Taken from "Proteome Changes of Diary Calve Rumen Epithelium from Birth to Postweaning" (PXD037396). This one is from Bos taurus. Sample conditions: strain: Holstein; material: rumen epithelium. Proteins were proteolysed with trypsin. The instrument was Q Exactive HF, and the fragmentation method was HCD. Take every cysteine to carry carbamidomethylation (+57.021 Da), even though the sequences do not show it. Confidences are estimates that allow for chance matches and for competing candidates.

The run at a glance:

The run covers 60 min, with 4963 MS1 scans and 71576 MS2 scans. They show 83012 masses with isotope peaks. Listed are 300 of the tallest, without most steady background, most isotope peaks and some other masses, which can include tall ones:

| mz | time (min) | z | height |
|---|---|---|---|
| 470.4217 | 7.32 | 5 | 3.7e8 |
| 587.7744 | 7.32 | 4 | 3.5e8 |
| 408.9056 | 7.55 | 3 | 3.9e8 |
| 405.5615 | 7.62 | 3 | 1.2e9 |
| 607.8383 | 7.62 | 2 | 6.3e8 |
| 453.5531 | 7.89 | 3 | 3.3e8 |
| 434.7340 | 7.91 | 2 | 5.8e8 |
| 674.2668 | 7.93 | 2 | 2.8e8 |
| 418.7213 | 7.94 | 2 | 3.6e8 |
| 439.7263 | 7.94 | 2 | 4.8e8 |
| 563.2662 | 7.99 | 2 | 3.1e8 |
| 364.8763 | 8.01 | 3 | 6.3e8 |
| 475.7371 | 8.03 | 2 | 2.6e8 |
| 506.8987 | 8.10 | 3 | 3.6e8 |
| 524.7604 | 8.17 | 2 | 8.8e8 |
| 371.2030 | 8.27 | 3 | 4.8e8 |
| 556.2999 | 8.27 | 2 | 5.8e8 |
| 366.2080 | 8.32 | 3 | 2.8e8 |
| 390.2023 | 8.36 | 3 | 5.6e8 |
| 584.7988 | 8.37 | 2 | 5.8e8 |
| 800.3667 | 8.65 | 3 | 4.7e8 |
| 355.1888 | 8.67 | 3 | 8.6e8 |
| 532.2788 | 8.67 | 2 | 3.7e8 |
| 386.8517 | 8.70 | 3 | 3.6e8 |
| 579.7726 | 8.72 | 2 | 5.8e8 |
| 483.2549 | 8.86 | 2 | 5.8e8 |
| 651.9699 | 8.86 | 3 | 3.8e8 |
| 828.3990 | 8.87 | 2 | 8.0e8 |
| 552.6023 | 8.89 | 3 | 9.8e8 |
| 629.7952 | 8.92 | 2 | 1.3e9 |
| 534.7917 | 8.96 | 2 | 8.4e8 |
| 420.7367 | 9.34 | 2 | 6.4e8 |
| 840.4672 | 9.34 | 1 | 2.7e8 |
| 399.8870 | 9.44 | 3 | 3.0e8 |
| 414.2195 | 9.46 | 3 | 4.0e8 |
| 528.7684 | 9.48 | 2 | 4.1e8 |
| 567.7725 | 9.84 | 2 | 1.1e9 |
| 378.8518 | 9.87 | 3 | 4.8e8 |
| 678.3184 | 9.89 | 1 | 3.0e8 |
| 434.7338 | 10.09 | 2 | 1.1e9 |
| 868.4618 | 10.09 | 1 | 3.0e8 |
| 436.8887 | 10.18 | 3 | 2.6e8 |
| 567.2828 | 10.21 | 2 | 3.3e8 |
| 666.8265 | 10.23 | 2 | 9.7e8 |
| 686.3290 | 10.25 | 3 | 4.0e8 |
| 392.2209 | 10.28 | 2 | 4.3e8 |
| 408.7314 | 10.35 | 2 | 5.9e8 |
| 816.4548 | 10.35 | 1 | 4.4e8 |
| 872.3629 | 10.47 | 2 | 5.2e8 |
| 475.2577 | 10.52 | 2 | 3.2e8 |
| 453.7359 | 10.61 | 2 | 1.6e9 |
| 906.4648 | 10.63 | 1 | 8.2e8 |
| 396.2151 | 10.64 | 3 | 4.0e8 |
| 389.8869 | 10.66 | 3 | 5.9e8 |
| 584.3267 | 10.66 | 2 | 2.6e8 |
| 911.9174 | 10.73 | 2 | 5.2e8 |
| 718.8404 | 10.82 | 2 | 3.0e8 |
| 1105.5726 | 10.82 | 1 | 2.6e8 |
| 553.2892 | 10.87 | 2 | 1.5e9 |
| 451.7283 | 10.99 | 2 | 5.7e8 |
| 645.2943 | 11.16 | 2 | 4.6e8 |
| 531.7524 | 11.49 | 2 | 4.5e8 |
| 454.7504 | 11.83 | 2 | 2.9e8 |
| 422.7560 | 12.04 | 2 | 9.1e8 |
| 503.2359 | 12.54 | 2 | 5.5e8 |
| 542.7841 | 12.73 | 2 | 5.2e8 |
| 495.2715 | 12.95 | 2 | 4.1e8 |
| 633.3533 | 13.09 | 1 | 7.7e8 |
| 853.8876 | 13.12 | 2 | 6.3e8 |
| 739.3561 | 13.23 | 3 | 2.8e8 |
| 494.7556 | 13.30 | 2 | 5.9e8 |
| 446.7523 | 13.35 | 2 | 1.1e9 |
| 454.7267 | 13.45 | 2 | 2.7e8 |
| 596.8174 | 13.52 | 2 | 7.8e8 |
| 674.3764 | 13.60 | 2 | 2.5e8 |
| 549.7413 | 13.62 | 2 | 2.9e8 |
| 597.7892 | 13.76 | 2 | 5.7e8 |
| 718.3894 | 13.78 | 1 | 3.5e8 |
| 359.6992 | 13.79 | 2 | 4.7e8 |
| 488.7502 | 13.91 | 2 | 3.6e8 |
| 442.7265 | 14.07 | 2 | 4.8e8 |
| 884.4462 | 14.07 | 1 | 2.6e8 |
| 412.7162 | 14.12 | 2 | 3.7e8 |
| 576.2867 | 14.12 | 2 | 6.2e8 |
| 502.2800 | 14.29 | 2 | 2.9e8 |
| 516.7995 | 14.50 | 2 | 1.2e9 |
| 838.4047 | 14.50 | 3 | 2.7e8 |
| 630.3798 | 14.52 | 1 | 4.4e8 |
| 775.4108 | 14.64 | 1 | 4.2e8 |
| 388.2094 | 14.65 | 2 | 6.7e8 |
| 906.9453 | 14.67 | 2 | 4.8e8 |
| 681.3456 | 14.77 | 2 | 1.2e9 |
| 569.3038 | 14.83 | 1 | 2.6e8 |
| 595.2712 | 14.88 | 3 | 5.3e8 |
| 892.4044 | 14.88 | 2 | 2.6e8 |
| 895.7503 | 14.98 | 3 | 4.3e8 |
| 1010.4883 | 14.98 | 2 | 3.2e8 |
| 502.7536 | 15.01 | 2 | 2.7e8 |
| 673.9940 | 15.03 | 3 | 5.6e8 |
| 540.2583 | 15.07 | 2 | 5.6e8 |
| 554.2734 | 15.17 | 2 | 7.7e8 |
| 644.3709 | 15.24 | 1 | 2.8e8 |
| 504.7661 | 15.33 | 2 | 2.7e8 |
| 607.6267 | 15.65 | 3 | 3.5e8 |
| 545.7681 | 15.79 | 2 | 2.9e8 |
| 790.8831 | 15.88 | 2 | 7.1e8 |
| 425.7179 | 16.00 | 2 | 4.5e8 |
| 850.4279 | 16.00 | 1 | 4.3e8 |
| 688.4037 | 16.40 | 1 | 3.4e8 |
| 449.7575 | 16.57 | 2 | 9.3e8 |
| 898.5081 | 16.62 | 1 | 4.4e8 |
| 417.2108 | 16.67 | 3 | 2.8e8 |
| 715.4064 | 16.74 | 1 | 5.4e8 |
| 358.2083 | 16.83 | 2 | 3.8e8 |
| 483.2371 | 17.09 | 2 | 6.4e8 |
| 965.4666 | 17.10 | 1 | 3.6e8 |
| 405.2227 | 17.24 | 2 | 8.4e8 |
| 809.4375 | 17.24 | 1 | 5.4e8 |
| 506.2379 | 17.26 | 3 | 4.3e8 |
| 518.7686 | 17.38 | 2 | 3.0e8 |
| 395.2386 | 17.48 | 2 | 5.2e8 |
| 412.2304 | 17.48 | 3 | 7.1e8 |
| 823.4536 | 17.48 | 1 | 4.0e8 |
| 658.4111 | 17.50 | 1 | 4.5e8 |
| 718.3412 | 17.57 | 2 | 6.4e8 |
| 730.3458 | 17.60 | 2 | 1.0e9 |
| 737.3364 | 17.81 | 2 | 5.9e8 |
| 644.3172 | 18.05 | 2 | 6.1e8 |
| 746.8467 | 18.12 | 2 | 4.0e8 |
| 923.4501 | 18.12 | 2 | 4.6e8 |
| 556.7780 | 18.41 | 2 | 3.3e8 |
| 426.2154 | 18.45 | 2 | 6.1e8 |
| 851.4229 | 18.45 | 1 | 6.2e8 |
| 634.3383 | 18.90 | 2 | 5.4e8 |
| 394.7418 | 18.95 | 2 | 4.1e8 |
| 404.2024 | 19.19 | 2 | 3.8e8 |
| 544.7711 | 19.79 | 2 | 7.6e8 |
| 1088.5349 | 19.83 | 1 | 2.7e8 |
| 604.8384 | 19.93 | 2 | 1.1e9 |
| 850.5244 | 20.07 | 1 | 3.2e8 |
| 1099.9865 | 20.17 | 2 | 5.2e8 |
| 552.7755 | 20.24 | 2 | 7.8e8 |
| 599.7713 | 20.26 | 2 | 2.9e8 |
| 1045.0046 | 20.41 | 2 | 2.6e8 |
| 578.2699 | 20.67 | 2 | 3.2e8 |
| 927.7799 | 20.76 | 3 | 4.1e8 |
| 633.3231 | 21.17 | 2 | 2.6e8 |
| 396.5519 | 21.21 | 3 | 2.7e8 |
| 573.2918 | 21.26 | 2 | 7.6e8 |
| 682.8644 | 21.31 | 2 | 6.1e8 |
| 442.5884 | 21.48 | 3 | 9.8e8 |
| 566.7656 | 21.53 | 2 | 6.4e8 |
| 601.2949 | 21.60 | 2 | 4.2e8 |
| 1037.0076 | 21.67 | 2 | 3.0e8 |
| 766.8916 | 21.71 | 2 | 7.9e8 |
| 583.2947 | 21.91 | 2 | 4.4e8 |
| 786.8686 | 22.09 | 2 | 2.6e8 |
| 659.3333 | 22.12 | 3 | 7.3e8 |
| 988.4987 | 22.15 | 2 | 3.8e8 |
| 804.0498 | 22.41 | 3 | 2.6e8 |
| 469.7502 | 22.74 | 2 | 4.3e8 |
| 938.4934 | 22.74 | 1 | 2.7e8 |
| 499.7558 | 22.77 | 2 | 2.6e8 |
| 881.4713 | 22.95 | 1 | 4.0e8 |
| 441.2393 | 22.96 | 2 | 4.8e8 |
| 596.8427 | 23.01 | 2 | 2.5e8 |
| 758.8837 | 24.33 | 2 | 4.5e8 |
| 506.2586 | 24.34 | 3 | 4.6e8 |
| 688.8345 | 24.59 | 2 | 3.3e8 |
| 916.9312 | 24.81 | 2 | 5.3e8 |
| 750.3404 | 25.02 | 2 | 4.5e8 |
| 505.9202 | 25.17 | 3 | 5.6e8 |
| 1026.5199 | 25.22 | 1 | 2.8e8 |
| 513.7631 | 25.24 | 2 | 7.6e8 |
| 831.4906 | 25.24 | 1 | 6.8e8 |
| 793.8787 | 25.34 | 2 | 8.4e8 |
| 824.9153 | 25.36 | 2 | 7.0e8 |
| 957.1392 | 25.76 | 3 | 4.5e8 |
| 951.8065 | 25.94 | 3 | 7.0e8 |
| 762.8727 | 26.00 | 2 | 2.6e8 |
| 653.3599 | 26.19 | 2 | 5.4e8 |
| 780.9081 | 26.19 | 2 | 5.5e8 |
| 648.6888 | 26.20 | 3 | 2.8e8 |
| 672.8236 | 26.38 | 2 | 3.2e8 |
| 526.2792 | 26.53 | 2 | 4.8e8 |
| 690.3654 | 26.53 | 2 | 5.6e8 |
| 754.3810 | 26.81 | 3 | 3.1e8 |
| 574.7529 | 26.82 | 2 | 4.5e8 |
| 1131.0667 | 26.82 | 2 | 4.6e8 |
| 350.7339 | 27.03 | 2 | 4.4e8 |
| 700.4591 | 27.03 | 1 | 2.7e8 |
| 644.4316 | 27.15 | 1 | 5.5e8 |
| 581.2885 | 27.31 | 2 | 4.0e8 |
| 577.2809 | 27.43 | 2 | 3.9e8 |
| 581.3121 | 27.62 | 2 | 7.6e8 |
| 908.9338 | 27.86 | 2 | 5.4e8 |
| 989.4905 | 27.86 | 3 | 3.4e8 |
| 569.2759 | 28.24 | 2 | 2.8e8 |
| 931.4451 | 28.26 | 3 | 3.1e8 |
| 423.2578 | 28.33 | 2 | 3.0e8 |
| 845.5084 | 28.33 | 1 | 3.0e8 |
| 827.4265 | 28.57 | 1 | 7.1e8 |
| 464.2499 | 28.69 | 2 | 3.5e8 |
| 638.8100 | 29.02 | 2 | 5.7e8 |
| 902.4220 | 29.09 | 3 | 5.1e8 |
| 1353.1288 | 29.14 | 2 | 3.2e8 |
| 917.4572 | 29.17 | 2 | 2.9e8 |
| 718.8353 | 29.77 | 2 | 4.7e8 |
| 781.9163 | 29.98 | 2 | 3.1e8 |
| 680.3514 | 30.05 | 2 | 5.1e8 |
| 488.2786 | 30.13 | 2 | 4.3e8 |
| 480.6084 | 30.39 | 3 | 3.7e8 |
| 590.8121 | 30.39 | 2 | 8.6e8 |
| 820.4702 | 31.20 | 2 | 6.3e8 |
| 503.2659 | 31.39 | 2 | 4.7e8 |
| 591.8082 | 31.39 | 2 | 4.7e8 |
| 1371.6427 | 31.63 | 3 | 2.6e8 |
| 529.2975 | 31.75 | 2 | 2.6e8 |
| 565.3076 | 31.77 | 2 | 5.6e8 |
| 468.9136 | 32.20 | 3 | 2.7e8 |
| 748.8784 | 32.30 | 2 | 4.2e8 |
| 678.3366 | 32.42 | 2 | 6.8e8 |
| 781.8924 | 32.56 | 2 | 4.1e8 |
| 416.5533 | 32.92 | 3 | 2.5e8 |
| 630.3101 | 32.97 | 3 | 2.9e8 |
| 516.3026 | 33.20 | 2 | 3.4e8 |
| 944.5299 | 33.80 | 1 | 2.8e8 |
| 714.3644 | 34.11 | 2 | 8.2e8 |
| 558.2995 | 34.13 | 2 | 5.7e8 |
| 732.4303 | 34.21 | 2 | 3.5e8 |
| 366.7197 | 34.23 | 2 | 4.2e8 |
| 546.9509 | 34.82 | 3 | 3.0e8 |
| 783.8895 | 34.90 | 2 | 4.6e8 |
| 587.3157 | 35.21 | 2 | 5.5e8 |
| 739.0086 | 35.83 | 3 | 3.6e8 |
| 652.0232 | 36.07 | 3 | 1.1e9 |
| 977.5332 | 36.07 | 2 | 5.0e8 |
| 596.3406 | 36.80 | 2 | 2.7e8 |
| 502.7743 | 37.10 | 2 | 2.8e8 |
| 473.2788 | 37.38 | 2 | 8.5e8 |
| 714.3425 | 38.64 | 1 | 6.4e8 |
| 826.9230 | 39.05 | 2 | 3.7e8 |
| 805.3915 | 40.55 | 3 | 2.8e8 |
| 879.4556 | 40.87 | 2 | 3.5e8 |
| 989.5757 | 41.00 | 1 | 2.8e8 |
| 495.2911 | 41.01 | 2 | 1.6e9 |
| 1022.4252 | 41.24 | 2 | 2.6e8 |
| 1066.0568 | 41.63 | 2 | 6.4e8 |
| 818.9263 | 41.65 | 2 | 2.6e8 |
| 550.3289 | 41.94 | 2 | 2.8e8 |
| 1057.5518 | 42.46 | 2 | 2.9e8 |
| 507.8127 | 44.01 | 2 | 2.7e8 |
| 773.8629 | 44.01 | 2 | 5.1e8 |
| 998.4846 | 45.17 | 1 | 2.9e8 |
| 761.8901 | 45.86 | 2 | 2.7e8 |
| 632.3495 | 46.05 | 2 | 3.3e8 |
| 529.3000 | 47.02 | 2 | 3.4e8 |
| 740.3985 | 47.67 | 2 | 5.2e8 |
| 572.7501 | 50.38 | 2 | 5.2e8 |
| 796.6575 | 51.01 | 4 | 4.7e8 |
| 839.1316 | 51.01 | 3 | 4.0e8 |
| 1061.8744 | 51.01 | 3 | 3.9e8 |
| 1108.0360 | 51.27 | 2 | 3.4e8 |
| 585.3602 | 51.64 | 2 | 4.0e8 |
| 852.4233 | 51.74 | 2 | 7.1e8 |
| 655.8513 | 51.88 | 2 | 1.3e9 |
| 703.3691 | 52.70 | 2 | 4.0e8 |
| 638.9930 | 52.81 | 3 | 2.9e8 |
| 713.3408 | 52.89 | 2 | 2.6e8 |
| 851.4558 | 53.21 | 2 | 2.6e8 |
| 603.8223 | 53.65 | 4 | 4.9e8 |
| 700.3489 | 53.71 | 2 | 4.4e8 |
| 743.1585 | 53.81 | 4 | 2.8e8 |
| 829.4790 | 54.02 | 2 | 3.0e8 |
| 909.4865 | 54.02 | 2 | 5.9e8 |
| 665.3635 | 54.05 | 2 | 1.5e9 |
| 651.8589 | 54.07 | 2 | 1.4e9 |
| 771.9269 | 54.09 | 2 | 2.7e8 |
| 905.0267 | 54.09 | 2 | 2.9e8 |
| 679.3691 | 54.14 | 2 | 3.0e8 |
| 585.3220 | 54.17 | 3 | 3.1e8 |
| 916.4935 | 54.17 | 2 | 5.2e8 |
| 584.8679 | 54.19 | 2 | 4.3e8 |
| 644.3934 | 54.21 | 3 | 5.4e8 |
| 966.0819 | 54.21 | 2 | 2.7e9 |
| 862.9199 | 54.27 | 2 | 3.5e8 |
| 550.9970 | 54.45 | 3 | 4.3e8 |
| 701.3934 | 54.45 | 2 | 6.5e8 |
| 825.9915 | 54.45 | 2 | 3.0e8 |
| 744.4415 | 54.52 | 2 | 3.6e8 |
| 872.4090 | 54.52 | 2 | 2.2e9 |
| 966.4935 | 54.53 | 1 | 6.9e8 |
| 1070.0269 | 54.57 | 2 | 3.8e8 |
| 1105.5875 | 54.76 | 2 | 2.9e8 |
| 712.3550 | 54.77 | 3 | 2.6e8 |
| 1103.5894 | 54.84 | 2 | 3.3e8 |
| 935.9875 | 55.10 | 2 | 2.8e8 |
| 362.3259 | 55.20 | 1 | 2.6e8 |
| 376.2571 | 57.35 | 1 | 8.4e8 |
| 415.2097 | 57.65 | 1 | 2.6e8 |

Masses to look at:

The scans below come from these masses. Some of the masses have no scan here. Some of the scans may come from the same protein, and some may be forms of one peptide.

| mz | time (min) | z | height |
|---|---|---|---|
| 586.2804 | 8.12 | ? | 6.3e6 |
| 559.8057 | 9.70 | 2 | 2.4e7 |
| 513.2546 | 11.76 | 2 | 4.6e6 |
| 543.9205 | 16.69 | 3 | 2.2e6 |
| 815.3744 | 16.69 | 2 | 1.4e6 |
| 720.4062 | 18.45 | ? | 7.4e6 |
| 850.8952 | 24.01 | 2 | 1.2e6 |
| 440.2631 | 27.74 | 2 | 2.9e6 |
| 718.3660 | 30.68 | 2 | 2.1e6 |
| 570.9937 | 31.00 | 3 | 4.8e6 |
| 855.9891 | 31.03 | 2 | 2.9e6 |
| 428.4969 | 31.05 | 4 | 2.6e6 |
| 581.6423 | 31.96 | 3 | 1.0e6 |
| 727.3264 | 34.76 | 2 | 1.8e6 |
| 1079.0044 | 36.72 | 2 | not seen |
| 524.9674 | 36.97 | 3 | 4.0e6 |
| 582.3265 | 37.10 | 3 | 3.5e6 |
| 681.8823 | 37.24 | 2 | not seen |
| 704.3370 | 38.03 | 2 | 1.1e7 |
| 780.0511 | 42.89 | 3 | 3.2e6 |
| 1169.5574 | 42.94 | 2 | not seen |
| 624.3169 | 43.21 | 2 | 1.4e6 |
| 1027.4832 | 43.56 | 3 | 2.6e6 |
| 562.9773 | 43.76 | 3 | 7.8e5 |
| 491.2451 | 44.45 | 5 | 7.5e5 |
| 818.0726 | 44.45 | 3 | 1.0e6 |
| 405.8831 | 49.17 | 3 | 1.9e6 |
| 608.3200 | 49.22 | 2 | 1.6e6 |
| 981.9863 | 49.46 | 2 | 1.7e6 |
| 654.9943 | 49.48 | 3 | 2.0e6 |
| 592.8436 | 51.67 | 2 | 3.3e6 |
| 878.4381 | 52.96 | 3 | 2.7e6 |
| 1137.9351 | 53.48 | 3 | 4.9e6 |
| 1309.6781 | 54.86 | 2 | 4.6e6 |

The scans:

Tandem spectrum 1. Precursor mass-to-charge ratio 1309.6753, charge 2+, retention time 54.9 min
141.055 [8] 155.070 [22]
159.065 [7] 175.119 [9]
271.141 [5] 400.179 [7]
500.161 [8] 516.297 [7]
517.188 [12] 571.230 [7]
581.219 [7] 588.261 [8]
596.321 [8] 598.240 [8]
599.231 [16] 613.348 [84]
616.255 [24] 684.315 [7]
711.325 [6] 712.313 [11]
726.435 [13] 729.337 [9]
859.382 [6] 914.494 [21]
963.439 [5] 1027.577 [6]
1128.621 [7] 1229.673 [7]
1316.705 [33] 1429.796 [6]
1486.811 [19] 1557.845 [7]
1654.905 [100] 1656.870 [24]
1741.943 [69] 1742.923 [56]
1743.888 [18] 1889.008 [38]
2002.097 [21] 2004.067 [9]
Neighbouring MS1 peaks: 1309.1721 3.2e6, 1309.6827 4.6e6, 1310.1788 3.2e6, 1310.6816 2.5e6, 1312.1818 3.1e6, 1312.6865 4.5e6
Match: TDEGNVLFSPAGISTTIGMLPPMIR selected as M+1 - secure
Protein: Serpin family B member 13 (SERPINB13, E1BIP8)
Peak assignments: 175.119 -> y1; 271.141 -> int GNV; 500.161 -> b5-NH3; 516.297 -> y4; 517.188 -> b5; 588.261 -> a6; 596.321 -> y5-NH3; 598.240 -> b6-H2O; 599.231 -> b6-NH3; 613.348 -> y5; 616.255 -> b6; 711.325 -> b7-H2O; 712.313 -> b7-NH3; 726.435 -> y6; 729.337 -> b7; 859.382 -> b8-NH3; 914.494 -> y8; 963.439 -> b9; 1027.577 -> y9; 1128.621 -> y10; 1229.673 -> y11; 1316.705 -> y12; 1429.796 -> y13; 1486.811 -> y14; 1557.845 -> y15; 1654.905 -> y16; 1741.943 -> y17; 1889.008 -> y18; 2002.097 -> y19

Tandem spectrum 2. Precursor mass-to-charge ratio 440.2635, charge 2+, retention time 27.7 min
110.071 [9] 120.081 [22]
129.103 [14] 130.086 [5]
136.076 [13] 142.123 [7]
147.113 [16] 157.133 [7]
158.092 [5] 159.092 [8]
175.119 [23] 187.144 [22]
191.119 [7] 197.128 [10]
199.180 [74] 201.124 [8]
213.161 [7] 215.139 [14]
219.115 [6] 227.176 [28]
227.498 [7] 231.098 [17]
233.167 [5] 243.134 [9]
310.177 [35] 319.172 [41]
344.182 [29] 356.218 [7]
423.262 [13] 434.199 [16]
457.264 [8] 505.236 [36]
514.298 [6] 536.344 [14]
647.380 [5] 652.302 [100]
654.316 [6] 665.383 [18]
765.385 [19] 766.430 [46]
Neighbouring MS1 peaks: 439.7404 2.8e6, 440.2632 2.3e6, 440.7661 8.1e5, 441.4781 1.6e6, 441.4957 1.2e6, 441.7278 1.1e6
Match: ITELLYK - secure
Protein: Leucine-rich PPR motif-containing protein, mitochondrial (LRPPRC, A0AAA9SR44)
Peak assignments: 129.103 -> y1-H2O; 130.086 -> y1-NH3; 136.076 -> immonium Y; 147.113 -> y1; 187.144 -> a2; 197.128 -> b2-H2O; 215.139 -> b2; 310.177 -> y2; 344.182 -> b3; 356.218 -> int ELL; 423.262 -> y3; 457.264 -> b4; 536.344 -> y4; 647.380 -> y5-H2O; 665.383 -> y5; 766.430 -> y6

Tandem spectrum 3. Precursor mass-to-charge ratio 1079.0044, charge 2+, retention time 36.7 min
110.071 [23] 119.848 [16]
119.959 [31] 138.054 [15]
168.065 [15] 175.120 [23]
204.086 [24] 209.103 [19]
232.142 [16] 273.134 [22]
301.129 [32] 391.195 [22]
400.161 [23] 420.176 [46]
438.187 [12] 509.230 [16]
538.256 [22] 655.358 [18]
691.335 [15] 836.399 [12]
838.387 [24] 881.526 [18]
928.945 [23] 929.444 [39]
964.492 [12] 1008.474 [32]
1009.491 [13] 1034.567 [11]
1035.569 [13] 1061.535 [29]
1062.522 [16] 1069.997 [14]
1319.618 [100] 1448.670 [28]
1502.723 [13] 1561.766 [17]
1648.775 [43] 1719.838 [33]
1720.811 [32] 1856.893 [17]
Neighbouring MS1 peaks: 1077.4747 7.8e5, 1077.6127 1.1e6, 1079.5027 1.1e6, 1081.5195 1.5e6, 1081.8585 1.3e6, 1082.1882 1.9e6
Match: HYHASLEPVDFVNAADESR - secure
Protein: Serpin family B member 13 (SERPINB13, E1BIP8)
Peak assignments: 110.071 -> immonium H; 175.120 -> y1; 209.103 -> int HA; 273.134 -> a2; 301.129 -> b2; 391.195 -> y3; 420.176 -> b3-H2O; 438.187 -> b3; 509.230 -> b4; 691.335 -> b6-H2O; 838.387 -> b7; 928.945 -> y17²⁺; 929.444 -> y17²⁺ 13C; 1008.474 -> y9; 1069.997 -> parent-H2O²⁺; 1319.618 -> y12; 1448.670 -> y13; 1561.766 -> y14; 1648.775 -> y15; 1719.838 -> y16; 1856.893 -> y17

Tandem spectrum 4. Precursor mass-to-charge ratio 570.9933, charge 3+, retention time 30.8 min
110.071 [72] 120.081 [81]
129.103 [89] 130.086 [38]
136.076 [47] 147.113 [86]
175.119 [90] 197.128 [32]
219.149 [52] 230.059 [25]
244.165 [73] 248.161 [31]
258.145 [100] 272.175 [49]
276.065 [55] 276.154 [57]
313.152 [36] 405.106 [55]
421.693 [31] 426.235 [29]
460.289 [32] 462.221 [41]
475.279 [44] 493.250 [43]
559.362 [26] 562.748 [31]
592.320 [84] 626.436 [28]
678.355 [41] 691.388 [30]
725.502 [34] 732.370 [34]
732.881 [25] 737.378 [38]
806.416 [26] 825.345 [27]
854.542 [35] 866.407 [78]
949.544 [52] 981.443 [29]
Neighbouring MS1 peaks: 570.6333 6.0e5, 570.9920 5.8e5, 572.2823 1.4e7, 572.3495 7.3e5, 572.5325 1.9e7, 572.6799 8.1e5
Match: GHQAVVVAPEVNLHIK - probable
Protein: UDP-glucuronosyltransferase (UGT1A6, F6RHS8)
Peak assignments: 110.071 -> immonium H; 129.103 -> y1-H2O; 130.086 -> y1-NH3; 147.113 -> y1; 475.279 -> y8²⁺; 493.250 -> b5; 592.320 -> b6; 691.388 -> b7; 949.544 -> y8

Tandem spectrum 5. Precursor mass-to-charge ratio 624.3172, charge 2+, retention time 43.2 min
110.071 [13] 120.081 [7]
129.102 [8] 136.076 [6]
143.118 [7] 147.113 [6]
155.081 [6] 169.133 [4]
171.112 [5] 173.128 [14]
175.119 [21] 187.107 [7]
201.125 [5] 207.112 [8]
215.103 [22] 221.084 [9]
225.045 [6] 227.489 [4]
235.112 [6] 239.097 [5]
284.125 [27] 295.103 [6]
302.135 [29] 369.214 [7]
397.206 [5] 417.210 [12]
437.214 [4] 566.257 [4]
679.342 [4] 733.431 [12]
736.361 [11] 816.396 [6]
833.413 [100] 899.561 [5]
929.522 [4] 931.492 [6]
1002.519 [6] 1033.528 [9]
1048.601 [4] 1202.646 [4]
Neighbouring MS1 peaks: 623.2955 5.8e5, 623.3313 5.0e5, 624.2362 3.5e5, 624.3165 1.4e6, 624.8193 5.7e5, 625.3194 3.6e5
Match: VDSIPGLEFDR - secure
Protein: Aminopeptidase B (AP-B, A2T1U6)
Peak assignments: 120.081 -> immonium F; 143.118 -> int GL-CO; 155.081 -> int PG; 171.112 -> int GL; 173.128 -> int SI-CO; 175.119 -> y1; 187.107 -> a2; 201.125 -> int SI; 215.103 -> b2; 284.125 -> b3-H2O; 302.135 -> b3; 397.206 -> b4-H2O; 417.210 -> y7²⁺; 437.214 -> y3; 566.257 -> y4; 679.342 -> y5; 736.361 -> y6; 816.396 -> y7-NH3; 833.413 -> y7; 1033.528 -> y9

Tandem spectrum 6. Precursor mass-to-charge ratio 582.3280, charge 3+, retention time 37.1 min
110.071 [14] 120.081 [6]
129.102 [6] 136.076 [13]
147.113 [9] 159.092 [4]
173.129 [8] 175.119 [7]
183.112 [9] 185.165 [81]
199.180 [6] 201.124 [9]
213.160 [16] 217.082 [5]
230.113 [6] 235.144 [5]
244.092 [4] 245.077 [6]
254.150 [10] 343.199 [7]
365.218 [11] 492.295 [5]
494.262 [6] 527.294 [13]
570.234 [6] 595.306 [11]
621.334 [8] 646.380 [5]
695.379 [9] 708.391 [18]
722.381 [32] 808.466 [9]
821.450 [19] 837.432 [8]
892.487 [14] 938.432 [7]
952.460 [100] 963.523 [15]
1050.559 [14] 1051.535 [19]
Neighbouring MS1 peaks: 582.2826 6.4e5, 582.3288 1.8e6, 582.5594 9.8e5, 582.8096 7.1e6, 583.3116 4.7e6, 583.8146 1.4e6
Match: RLEQPALYQVALSEK - probable
Protein: Nicotinate phosphoribosyltransferase (NAPRT, A5PK51)
Peak assignments: 129.102 -> y1-H2O; 136.076 -> immonium Y; 147.113 -> y1; 527.294 -> b4; 646.380 -> y6; 695.379 -> b6; 808.466 -> b7

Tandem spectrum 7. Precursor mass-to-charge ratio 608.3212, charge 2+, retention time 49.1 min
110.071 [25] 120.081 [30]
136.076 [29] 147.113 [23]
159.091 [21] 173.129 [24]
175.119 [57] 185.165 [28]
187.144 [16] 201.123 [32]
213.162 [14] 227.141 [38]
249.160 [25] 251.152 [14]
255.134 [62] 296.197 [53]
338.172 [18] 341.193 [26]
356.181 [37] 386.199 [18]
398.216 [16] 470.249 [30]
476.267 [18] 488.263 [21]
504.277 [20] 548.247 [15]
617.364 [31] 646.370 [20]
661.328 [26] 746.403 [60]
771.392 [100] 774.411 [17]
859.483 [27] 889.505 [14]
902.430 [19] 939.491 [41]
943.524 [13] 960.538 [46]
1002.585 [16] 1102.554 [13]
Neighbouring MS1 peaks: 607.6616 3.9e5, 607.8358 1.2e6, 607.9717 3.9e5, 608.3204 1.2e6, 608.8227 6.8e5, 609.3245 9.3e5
Match: LSLMPWFHGK - secure
Protein: Tyrosine-protein kinase CSK (CSK, Q0VBZ0)
Peak assignments: 110.071 -> immonium H; 120.081 -> immonium F; 147.113 -> y1; 159.091 -> immonium W; 173.129 -> a2; 201.123 -> b2; 296.197 -> b3-H2O; 341.193 -> y3; 386.199 -> y6²⁺; 470.249 -> y4-H2O; 488.263 -> y4; 771.392 -> y6; 902.430 -> y7; 1102.554 -> y9

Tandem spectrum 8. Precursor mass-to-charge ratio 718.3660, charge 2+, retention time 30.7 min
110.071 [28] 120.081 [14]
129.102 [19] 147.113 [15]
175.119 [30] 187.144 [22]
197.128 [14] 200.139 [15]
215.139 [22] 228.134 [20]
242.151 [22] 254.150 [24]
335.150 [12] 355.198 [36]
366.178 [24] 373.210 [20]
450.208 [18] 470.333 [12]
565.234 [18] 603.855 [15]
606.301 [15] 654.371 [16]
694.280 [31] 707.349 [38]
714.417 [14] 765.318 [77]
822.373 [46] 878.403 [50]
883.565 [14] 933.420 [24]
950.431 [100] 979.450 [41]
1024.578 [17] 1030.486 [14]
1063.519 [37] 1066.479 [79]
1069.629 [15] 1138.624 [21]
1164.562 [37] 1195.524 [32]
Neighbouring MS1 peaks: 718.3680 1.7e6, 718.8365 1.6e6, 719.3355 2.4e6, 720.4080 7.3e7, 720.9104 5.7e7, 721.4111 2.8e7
Match: GTITIQDTGVGMSR - secure
Protein: Heat shock protein 75 kDa, mitochondrial (TRAP1, Q2TBI4)
Peak assignments: 175.119 -> y1; 254.150 -> b3-H2O; 355.198 -> b4-H2O; 373.210 -> b4; 450.208 -> y4; 606.301 -> y6; 707.349 -> y7; 822.373 -> y8; 950.431 -> y9; 1063.519 -> y10; 1164.562 -> y11
Another precursor seems to contribute: AGLESTLAETECR (2+, m/z 718.83): 242.151 -> b3; 335.150 -> y2; 565.234 -> y4; 694.280 -> y5; 765.318 -> y6; 878.403 -> y7; 979.450 -> y8; 1066.479 -> y9; 1195.524 -> y10

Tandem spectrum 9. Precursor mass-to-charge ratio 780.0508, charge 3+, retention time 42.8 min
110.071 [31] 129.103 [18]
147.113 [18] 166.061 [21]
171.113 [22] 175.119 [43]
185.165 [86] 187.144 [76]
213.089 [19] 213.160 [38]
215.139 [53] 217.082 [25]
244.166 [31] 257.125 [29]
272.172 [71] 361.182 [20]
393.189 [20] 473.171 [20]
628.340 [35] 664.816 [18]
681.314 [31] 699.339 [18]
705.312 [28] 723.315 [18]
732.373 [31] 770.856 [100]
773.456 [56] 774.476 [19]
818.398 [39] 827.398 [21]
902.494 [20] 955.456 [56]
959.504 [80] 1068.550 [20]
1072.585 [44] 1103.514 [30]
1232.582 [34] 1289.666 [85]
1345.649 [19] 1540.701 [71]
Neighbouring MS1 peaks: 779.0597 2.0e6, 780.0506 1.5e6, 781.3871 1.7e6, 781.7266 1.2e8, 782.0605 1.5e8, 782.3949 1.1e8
Match: LVSEGQALPDMEIHLQTDADR - secure
Protein: Heat shock protein 75 kDa, mitochondrial (TRAP1, Q2TBI4)
Peak assignments: 110.071 -> immonium H; 175.119 -> y1; 185.165 -> a2; 213.160 -> b2; 257.125 -> int GQA; 361.182 -> y3; 473.171 -> int PDME; 664.816 -> y11²⁺; 705.312 -> y6; 723.315 -> int PDMEIH; 770.856 -> y13²⁺; 818.398 -> y7; 827.398 -> y14²⁺; 955.456 -> y8; 1068.550 -> y9; 1540.701 -> y13

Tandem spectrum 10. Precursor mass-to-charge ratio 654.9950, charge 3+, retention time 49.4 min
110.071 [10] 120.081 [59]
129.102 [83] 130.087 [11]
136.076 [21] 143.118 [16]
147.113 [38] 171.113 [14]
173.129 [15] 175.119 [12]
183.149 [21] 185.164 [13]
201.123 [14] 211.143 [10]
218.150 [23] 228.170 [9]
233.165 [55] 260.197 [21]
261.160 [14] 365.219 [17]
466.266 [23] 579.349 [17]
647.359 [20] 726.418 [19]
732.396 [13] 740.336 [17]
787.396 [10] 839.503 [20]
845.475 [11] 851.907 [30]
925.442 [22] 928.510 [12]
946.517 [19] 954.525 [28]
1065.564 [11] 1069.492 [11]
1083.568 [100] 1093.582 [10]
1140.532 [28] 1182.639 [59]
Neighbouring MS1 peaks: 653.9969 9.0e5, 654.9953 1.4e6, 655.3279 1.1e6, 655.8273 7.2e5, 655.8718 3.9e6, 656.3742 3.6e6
Match: LFECDRDQLYYSLLK - probable
Protein: Leucine-rich PPR motif-containing protein, mitochondrial (LRPPRC, A0AAA9SR44)
Peak assignments: 120.081 -> immonium F; 129.102 -> y1-H2O; 130.087 -> y1-NH3; 136.076 -> immonium Y; 147.113 -> y1; 233.165 -> a2; 260.197 -> y2; 261.160 -> b2; 851.907 -> y13²⁺; 925.442 -> y14²⁺
Another precursor seems to contribute: KVEDLFLTFAK (2+, m/z 655.87): 218.150 -> y2; 228.170 -> b2; 365.219 -> y3; 466.266 -> y4; 579.349 -> y5; 726.418 -> y6; 732.396 -> b6; 839.503 -> y7; 845.475 -> b7; 954.525 -> y8; 1083.568 -> y9; 1182.639 -> y10

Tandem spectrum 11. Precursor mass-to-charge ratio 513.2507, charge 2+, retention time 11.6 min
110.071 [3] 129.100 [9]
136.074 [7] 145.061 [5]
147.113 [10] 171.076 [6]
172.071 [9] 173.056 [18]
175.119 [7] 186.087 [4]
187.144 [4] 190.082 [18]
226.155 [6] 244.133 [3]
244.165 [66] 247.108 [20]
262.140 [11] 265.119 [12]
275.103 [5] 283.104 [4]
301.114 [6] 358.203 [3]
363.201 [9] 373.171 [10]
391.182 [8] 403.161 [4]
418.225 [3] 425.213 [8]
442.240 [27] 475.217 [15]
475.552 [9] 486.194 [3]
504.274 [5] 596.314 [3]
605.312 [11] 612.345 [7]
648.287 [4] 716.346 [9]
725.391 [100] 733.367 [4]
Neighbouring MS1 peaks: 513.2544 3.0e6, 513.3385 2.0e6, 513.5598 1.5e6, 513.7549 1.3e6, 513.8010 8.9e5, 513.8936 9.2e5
Match: DGQP(ox)GLP(ox)GPR - uncertain
Protein: Collagen alpha-1(IV) chain (COL4A1, Q7SIB2), if the peptide is right
Peak assignments: 145.061 -> a2; 171.076 -> int P(ox)G; 173.056 -> b2; 175.119 -> y1; 186.087 -> int GQ; 283.104 -> b3-H2O; 301.114 -> b3; 363.201 -> y7²⁺; 425.213 -> y4-NH3; 442.240 -> y4; 612.345 -> y6; 725.391 -> y7

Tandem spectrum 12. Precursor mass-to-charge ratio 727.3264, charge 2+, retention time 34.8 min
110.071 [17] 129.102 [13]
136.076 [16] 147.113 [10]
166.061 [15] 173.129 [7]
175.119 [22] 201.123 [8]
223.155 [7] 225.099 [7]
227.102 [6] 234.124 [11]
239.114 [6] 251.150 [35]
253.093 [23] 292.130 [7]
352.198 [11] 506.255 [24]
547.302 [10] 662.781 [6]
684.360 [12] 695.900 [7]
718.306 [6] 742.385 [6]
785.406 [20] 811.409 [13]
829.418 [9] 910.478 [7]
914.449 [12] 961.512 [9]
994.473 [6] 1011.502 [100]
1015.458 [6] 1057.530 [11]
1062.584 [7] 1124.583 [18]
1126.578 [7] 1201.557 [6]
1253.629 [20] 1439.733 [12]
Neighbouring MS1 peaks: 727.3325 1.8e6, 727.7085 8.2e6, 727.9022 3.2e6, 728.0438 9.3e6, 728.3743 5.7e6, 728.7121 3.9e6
Match: DHSVMESLNYMK - probable
Protein: Delta(3,5)-Delta(2,4)-dienoyl-CoA isomerase, mitochondrial (ECH1, Q3T172)
Peak assignments: 110.071 -> immonium H; 129.102 -> y1-H2O; 136.076 -> immonium Y; 147.113 -> y1; 225.099 -> a2; 253.093 -> b2; 1015.458 -> y8; 1201.557 -> y10
Another precursor seems to contribute: LHTVYQSVELPETHQMLR (3+, m/z 727.71): 175.119 -> y1; 251.150 -> b2; 352.198 -> b3; 547.302 -> y4; 684.360 -> y5; 742.385 -> b6; 785.406 -> y6; 829.418 -> b7; 914.449 -> y7; 1011.502 -> y8; 1057.530 -> b9; 1124.583 -> y9; 1253.629 -> y10; 1439.733 -> y12

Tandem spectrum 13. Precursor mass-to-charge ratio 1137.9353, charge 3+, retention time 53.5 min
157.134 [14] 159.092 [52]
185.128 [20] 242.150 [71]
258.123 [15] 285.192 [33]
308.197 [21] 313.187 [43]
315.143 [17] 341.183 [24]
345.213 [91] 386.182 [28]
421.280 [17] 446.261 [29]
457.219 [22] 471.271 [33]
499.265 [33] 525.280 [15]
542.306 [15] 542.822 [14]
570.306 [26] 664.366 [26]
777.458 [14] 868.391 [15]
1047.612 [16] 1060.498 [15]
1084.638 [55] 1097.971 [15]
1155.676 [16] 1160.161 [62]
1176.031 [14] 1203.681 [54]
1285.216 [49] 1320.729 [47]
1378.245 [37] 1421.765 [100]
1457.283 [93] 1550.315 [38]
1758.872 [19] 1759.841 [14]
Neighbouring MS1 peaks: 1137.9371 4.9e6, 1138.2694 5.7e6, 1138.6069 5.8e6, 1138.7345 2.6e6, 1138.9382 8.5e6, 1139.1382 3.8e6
Match: LAGAWASDAYSPQGLRPVVSTEAPPIIFATPTK - secure
Protein: Cytochrome c oxidase subunit 7A2-like, mitochondrial (COX7A2L, Q3T061)
Peak assignments: 157.134 -> a2; 159.092 -> immonium W; 185.128 -> b2; 242.150 -> b3; 258.123 -> int AW; 285.192 -> a4; 308.197 -> int PPI; 313.187 -> b4; 315.143 -> int GAW; 345.213 -> y3; 386.182 -> int AGAW; 421.280 -> int PPII; 446.261 -> y4; 471.271 -> a5; 499.265 -> b5; 542.306 -> a6; 542.822 -> y10²⁺; 570.306 -> b6; 664.366 -> y6; 777.458 -> y7; 1047.612 -> y20²⁺; 1084.638 -> y10; 1155.676 -> y11; 1160.161 -> y22²⁺; 1203.681 -> y23²⁺; 1285.216 -> y24²⁺; 1320.729 -> y25²⁺; 1378.245 -> y26²⁺; 1421.765 -> y27²⁺; 1457.283 -> y28²⁺; 1550.315 -> y29²⁺

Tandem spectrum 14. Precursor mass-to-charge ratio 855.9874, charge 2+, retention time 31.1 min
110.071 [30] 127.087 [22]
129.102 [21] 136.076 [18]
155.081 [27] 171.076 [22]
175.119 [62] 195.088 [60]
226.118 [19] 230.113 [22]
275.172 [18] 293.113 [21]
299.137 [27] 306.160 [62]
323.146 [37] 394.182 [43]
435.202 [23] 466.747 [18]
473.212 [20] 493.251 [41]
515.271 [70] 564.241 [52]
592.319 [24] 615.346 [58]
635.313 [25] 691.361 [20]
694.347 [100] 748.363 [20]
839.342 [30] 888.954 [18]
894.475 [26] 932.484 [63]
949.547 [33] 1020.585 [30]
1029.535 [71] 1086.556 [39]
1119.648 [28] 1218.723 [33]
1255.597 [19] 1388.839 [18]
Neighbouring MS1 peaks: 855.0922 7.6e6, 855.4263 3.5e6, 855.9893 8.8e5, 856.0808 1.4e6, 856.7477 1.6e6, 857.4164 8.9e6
The same neutral mass as scan 4, in a different charge state and at about the same time. Recurring here: scan 4's b5, b6 and y8.
Match: GHQAVVVAPEVNLHIK - probable
Protein: UDP-glucuronosyltransferase (UGT1A6, F6RHS8)
Peak assignments: 110.071 -> immonium H; 129.102 -> y1-H2O; 195.088 -> b2; 323.146 -> b3; 394.182 -> b4; 493.251 -> b5; 592.319 -> b6; 949.547 -> y8; 1020.585 -> y9; 1119.648 -> y10; 1218.723 -> y11; 1388.839 -> y13

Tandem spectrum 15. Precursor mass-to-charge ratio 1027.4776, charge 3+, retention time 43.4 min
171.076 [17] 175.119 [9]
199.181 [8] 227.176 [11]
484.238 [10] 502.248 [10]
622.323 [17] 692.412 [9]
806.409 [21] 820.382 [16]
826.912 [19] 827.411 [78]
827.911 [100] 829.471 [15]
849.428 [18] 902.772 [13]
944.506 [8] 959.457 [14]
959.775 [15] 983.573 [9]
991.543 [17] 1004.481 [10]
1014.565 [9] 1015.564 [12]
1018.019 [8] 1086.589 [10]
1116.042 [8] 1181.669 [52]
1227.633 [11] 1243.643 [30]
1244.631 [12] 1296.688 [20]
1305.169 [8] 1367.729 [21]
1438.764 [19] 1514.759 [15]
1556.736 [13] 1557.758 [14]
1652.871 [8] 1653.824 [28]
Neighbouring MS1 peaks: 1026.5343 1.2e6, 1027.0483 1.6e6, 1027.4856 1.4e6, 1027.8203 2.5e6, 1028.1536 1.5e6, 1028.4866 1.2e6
Match: GFP(ox)GPP(ox)GPDGLP(ox)GSMGPP(ox)GTP(ox)SVDHGFLVTR - outside chance
Protein: Collagen alpha-1(IV) chain (COL4A1, Q7SIB2), if the peptide is right
Peak assignments: 175.119 -> y1; 622.323 -> y11²⁺; 692.412 -> y6; 806.409 -> y15²⁺; 829.471 -> y7; 944.506 -> y8; 959.457 -> y29³⁺; 1243.643 -> y11; 1514.759 -> y14

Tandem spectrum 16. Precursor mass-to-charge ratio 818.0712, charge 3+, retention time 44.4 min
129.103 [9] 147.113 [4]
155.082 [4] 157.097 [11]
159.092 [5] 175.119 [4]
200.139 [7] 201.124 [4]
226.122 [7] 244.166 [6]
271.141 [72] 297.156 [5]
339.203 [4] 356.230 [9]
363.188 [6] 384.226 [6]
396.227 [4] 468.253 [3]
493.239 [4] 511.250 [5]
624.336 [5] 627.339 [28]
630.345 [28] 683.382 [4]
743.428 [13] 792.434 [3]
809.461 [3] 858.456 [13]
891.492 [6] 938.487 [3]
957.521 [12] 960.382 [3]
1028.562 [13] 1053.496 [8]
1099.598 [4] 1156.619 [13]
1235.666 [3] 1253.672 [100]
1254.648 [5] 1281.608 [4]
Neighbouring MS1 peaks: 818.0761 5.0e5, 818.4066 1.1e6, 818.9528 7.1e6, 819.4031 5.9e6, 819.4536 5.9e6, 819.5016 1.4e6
Match: GDGPWFHYPTIDKELIDHSPK - probable
Protein: NADH dehydrogenase [ubiquinone] 1 beta subcomplex subunit 5, mitochondrial (NDUFB5, Q02380)
Peak assignments: 129.103 -> y1-H2O; 147.113 -> y1; 157.097 -> y3-H2O²⁺; 159.092 -> immonium W; 226.122 -> y4-NH3²⁺; 244.166 -> y2; 396.227 -> y7-H2O²⁺; 468.253 -> y4; 792.434 -> y7-NH3; 809.461 -> y7; 938.487 -> y8; 960.382 -> b8

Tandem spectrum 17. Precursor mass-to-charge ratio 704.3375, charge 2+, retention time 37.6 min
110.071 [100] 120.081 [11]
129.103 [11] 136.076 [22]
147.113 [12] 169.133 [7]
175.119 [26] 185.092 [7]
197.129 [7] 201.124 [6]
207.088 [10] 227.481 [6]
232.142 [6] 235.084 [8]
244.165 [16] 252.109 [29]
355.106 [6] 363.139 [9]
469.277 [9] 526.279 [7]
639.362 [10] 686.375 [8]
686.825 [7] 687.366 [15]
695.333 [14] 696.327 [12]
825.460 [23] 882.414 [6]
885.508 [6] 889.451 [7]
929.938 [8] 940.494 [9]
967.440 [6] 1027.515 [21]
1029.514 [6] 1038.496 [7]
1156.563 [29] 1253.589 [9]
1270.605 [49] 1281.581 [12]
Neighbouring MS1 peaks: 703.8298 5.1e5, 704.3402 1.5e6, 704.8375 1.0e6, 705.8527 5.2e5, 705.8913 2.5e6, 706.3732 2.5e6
Match: HNESDSVLFFGR - secure
Protein: Serpin family B member 13 (SERPINB13, E1BIP8)
Peak assignments: 110.071 -> immonium H; 120.081 -> immonium F; 175.119 -> y1; 232.142 -> y2; 235.084 -> b2-NH3; 252.109 -> b2; 363.139 -> b3-H2O; 526.279 -> y4; 639.362 -> y5; 695.333 -> parent-H2O²⁺; 825.460 -> y7; 940.494 -> y8; 1027.515 -> y9; 1156.563 -> y10; 1253.589 -> y11-NH3; 1270.605 -> y11

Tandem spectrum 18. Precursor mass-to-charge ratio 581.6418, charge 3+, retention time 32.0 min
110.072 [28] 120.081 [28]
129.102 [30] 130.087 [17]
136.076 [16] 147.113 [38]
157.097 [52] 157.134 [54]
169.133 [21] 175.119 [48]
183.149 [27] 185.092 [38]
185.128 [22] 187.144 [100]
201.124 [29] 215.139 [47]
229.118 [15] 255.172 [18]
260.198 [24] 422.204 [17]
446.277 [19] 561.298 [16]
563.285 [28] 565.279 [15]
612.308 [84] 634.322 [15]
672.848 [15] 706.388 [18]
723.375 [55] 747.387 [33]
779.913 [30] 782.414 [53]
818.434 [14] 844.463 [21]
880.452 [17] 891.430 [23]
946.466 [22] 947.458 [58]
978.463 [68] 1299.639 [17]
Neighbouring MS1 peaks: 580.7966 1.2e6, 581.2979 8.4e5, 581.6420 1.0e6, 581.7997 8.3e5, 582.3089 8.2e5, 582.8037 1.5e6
Match: SPLTMDQIRPNTELK - probable
Protein: Ubiquitin conjugation factor E4 A (UBE4A, A5PKG6)
Peak assignments: 129.102 -> y1-H2O; 130.087 -> y1-NH3; 147.113 -> y1; 157.097 -> a2; 185.092 -> b2; 260.198 -> y2; 561.298 -> b10-H2O²⁺; 672.848 -> y11²⁺; 723.375 -> y12²⁺; 779.913 -> y13²⁺

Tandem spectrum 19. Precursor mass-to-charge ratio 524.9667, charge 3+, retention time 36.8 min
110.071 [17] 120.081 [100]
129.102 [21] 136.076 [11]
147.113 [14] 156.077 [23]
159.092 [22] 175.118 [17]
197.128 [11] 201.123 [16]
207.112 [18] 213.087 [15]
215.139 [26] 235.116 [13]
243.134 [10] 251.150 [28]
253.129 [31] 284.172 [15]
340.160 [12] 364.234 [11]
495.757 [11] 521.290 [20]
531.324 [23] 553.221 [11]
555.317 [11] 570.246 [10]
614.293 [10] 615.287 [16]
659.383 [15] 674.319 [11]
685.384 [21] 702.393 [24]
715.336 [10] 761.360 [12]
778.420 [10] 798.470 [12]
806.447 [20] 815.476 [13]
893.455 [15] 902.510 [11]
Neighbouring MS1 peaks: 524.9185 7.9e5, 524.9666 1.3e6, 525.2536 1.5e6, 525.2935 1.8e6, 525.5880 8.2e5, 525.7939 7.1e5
Match: IKDLLPDGSLSSSIK - probable
Protein: Serpin family B member 13 (SERPINB13, E1BIP8)
Peak assignments: 129.102 -> y1-H2O; 147.113 -> y1; 495.757 -> y10²⁺; 521.290 -> y5; 778.420 -> y8; 893.455 -> y9

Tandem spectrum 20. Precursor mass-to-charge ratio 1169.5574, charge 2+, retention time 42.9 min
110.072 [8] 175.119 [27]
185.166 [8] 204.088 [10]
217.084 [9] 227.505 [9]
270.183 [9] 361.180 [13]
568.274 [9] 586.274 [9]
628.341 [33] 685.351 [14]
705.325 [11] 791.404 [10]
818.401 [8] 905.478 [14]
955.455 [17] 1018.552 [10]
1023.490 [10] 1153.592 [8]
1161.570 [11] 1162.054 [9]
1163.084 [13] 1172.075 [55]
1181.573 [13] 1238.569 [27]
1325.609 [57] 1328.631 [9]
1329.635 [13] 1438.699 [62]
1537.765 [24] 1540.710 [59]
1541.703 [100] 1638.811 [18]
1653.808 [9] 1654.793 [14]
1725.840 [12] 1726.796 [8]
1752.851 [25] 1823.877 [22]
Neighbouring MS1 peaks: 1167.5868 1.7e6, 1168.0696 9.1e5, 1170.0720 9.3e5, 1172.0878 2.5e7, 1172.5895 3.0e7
Same neutral mass as scan 9, in a different charge state and at about the same time. Shared peaks include scan 9's y1, y3, y6, y7, y8 and y13.
Match: LVSEGQALPDMEIHLQTDADR - probable
Protein: Heat shock protein 75 kDa, mitochondrial (TRAP1, Q2TBI4)
Peak assignments: 110.072 -> immonium H; 175.119 -> y1; 185.166 -> a2; 361.180 -> y3; 685.351 -> b7; 705.325 -> y6; 818.401 -> y7; 955.455 -> y8; 1328.631 -> y11; 1329.635 -> y11 13C; 1540.710 -> y13; 1541.703 -> y13 13C; 1653.808 -> y14

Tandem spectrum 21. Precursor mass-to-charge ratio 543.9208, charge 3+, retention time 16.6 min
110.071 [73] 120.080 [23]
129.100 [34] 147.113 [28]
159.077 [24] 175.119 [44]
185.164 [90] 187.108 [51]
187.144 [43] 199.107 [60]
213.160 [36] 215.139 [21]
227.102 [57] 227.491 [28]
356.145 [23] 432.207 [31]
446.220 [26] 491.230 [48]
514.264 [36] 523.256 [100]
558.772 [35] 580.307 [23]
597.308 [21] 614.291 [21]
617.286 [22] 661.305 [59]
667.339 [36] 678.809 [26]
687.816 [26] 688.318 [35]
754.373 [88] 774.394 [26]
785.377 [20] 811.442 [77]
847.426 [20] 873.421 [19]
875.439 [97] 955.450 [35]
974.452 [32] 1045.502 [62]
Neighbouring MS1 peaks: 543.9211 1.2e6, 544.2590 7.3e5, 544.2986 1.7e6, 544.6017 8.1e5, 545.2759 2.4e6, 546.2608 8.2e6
Match: ASPEEAPGHSYESLR - secure
Protein: Delta(3,5)-Delta(2,4)-dienoyl-CoA isomerase, mitochondrial (ECH1, Q3T172)
Peak assignments: 110.071 -> immonium H; 159.077 -> b2; 175.119 -> y1; 356.145 -> int PEE; 446.220 -> y7²⁺; 491.230 -> y13³⁺; 523.256 -> y9²⁺; 558.772 -> y10²⁺; 614.291 -> y11-H2O²⁺; 667.339 -> y5; 678.809 -> y12-H2O²⁺; 687.816 -> y12²⁺; 688.318 -> y12²⁺ 13C; 754.373 -> y6; 873.421 -> y7-H2O; 1045.502 -> y9

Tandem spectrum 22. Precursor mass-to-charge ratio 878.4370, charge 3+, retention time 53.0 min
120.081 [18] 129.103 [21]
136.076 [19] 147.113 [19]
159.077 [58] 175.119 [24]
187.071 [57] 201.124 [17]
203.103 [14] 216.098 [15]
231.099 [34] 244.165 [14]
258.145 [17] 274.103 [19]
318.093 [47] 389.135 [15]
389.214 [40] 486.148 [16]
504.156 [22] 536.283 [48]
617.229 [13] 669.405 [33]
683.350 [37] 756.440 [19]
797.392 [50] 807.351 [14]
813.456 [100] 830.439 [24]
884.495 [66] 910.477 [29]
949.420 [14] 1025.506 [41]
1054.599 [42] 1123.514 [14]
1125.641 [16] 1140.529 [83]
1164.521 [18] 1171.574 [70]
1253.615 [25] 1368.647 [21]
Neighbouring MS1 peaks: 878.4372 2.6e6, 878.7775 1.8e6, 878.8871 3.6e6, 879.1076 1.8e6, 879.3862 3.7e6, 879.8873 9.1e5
Match: AAGSYDLEAASAGLCAAGLAGSPVGAGLR - probable
Protein: Serpin family B member 13 (SERPINB13, E1BIP8)
Peak assignments: 136.076 -> immonium Y; 175.119 -> y1; 216.098 -> int AGS; 669.405 -> y7; 756.440 -> y8; 807.351 -> b8; 813.456 -> y9; 884.495 -> y10; 949.420 -> b10; 1054.599 -> y12; 1125.641 -> y13; 1164.521 -> b13
Another precursor seems to contribute: DASDDLDDLNFFNQK (2+, m/z 878.89): 147.113 -> y1; 187.071 -> b2; 274.103 -> b3; 389.214 -> y3; 504.156 -> b5; 536.283 -> y4; 683.350 -> y5; 797.392 -> y6; 910.477 -> y7; 1025.506 -> y8; 1140.529 -> y9; 1253.615 -> y10; 1368.647 -> y11

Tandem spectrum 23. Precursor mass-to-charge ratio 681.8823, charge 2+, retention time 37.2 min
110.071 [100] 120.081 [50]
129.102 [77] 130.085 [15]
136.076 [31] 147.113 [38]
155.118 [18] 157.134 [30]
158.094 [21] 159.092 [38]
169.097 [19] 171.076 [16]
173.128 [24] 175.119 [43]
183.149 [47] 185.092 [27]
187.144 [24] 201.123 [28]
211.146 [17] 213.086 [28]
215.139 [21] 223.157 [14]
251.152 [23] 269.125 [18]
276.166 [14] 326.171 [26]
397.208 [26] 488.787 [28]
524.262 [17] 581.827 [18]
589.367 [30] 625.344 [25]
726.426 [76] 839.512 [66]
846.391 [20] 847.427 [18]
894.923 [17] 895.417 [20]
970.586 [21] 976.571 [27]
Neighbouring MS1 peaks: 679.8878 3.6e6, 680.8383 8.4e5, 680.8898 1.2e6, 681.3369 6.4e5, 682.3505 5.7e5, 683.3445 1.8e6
Match: ISWHLHSLLTR - secure
Protein: Delta(3,5)-Delta(2,4)-dienoyl-CoA isomerase, mitochondrial (ECH1, Q3T172)
Peak assignments: 110.071 -> immonium H; 158.094 -> y1-NH3; 159.092 -> immonium W; 173.128 -> a2; 175.119 -> y1; 187.144 -> int LT-CO; 201.123 -> b2; 215.139 -> int LT; 223.157 -> int HL-CO; 251.152 -> int HL; 276.166 -> y2; 488.787 -> y8²⁺; 524.262 -> b4; 581.827 -> y9²⁺; 589.367 -> y5; 625.344 -> y10²⁺; 726.426 -> y6; 839.512 -> y7; 976.571 -> y8

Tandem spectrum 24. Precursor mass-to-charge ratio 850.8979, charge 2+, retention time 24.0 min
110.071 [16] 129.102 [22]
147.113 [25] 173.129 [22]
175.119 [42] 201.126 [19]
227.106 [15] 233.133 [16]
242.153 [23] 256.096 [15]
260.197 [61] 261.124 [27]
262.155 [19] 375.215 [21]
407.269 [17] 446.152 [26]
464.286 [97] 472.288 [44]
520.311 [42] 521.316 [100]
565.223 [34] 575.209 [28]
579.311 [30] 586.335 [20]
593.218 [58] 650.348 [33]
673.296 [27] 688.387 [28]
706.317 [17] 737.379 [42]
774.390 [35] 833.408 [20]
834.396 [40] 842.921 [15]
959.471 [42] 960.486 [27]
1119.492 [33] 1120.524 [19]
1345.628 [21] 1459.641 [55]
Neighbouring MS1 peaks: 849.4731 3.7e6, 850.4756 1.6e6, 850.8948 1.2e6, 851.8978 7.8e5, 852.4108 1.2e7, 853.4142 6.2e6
Match: LQGGPECGQGMNPISR - secure
Protein: Double-stranded RNA-binding protein Staufen homolog 1 (STAU1, A0AAA9S8L6)
Peak assignments: 175.119 -> y1; 242.153 -> b2; 262.155 -> y2; 472.288 -> y4; 586.335 -> y5; 673.296 -> y12²⁺; 774.390 -> y7; 959.471 -> y9; 1119.492 -> y10; 1459.641 -> y14

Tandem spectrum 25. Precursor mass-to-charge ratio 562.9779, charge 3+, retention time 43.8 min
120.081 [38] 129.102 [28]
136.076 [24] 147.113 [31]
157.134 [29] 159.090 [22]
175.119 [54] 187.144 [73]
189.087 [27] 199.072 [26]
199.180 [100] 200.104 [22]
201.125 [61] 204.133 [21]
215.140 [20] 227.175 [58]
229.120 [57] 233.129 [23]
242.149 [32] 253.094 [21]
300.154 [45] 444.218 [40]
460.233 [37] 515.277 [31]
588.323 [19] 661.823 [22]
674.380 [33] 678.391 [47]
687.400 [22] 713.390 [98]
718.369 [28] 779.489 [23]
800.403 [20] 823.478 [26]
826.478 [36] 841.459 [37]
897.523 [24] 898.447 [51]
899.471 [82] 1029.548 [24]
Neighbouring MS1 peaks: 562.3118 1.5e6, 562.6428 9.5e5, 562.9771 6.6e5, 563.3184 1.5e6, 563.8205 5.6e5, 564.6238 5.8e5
Match: TIPMTINDIVKPGMR selected as M+1 - probable
Protein: DnaJ homolog subfamily B member 4 (DNAJB4, Q2KIT4)
Peak assignments: 175.119 -> y1; 187.144 -> a2; 215.140 -> b2; 460.233 -> y4; 515.277 -> y9²⁺; 588.323 -> y5; 687.400 -> y6; 1029.548 -> y9

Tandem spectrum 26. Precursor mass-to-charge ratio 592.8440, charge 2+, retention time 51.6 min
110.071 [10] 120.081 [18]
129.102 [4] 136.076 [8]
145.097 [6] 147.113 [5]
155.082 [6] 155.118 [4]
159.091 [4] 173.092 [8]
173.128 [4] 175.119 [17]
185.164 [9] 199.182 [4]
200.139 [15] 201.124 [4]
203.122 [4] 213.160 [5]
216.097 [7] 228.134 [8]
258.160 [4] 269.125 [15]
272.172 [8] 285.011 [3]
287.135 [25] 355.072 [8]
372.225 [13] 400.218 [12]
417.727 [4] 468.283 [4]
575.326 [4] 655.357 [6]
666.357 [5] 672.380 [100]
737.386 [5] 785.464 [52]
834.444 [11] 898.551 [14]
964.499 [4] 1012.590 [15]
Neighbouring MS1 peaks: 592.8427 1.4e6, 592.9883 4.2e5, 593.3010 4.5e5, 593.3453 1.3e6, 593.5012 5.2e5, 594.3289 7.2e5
Match: ATNILPTWLR - secure
Protein: Heat shock protein 75 kDa, mitochondrial (TRAP1, Q2TBI4)
Peak assignments: 145.097 -> a2; 155.082 -> b2-H2O; 159.091 -> immonium W; 173.092 -> b2; 175.119 -> y1; 200.139 -> int NI-CO; 216.097 -> int TN; 228.134 -> int NI; 269.125 -> b3-H2O; 287.135 -> b3; 372.225 -> a4; 400.218 -> b4; 575.326 -> y4; 655.357 -> y5-NH3; 672.380 -> y5; 785.464 -> y6; 898.551 -> y7; 1012.590 -> y8

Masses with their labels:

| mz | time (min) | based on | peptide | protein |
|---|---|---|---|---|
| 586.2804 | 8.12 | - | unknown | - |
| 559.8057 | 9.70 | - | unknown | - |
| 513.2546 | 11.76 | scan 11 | DGQP(ox)GLP(ox)GPR (uncertain) | COL4A1, if the peptide is right |
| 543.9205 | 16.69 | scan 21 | ASPEEAPGHSYESLR | ECH1 |
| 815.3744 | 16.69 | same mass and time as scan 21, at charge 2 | ASPEEAPGHSYESLR | ECH1 |
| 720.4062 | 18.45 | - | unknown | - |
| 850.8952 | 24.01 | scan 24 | LQGGPECGQGMNPISR | STAU1 |
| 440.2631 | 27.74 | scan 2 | ITELLYK | LRPPRC |
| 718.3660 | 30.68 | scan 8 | GTITIQDTGVGMSR | TRAP1 |
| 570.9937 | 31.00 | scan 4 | GHQAVVVAPEVNLHIK | UGT1A6 |
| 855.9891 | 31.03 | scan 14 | GHQAVVVAPEVNLHIK | UGT1A6 |
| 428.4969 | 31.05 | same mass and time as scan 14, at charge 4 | GHQAVVVAPEVNLHIK | UGT1A6 |
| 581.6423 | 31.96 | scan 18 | SPLTMDQIRPNTELK | UBE4A |
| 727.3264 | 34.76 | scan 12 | DHSVMESLNYMK | ECH1 |
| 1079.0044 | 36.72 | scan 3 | HYHASLEPVDFVNAADESR | SERPINB13 |
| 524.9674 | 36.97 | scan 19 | IKDLLPDGSLSSSIK | SERPINB13 |
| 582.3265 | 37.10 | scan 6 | RLEQPALYQVALSEK | NAPRT |
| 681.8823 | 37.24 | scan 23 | ISWHLHSLLTR | ECH1 |
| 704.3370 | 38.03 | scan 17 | HNESDSVLFFGR | SERPINB13 |
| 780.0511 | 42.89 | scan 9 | LVSEGQALPDMEIHLQTDADR | TRAP1 |
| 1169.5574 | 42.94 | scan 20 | LVSEGQALPDMEIHLQTDADR | TRAP1 |
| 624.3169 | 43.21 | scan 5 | VDSIPGLEFDR | AP-B |
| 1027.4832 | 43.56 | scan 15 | GFP(ox)GPP(ox)GPDGLP(ox)GSMGPP(ox)GTP(ox)SVDHGFLVTR (only a guess) | COL4A1, if the peptide is right |
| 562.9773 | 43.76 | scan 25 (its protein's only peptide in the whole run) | TIPMTINDIVKPGMR selected as M+1 | DNAJB4 (rests on one peptide) |
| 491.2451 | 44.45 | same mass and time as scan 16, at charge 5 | GDGPWFHYPTIDKELIDHSPK | NDUFB5 |
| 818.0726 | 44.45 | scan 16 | GDGPWFHYPTIDKELIDHSPK | NDUFB5 |
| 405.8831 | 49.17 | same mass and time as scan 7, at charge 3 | LSLMPWFHGK | CSK |
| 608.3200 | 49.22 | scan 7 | LSLMPWFHGK | CSK |
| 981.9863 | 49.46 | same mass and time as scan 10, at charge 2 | LFECDRDQLYYSLLK | LRPPRC |
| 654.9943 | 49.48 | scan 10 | LFECDRDQLYYSLLK | LRPPRC |
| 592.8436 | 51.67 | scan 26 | ATNILPTWLR | TRAP1 |
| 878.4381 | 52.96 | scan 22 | AAGSYDLEAASAGLCAAGLAGSPVGAGLR | SERPINB13 |
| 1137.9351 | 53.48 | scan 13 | LAGAWASDAYSPQGLRPVVSTEAPPIIFATPTK | COX7A2L |
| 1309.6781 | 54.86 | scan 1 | TDEGNVLFSPAGISTTIGMLPPMIR selected as M+1 | SERPINB13 |

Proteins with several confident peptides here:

- Scans 1, 3, 17, 19 and 22: 5 peptides of Serpin family B member 13 (SERPINB13, E1BIP8). These scans cover residues 43-67, 128-146, 161-175, 291-319 and 369-380 of its 384 residues.
- Scans 2 and 10: 2 peptides of Leucine-rich PPR motif-containing protein, mitochondrial (LRPPRC, A0AAA9SR44). These scans cover residues 561-567 and 960-974 of its 1404 residues.
- Scans 8, 9, 20 and 26: 3 peptides of Heat shock protein 75 kDa, mitochondrial (TRAP1, Q2TBI4). These scans cover residues 130-164 and 375-384 of its 703 residues.
- Scans 12, 21 and 23: 3 peptides of Delta(3,5)-Delta(2,4)-dienoyl-CoA isomerase, mitochondrial (ECH1, Q3T172). These scans cover residues 64-78, 157-167 and 303-314 of its 347 residues.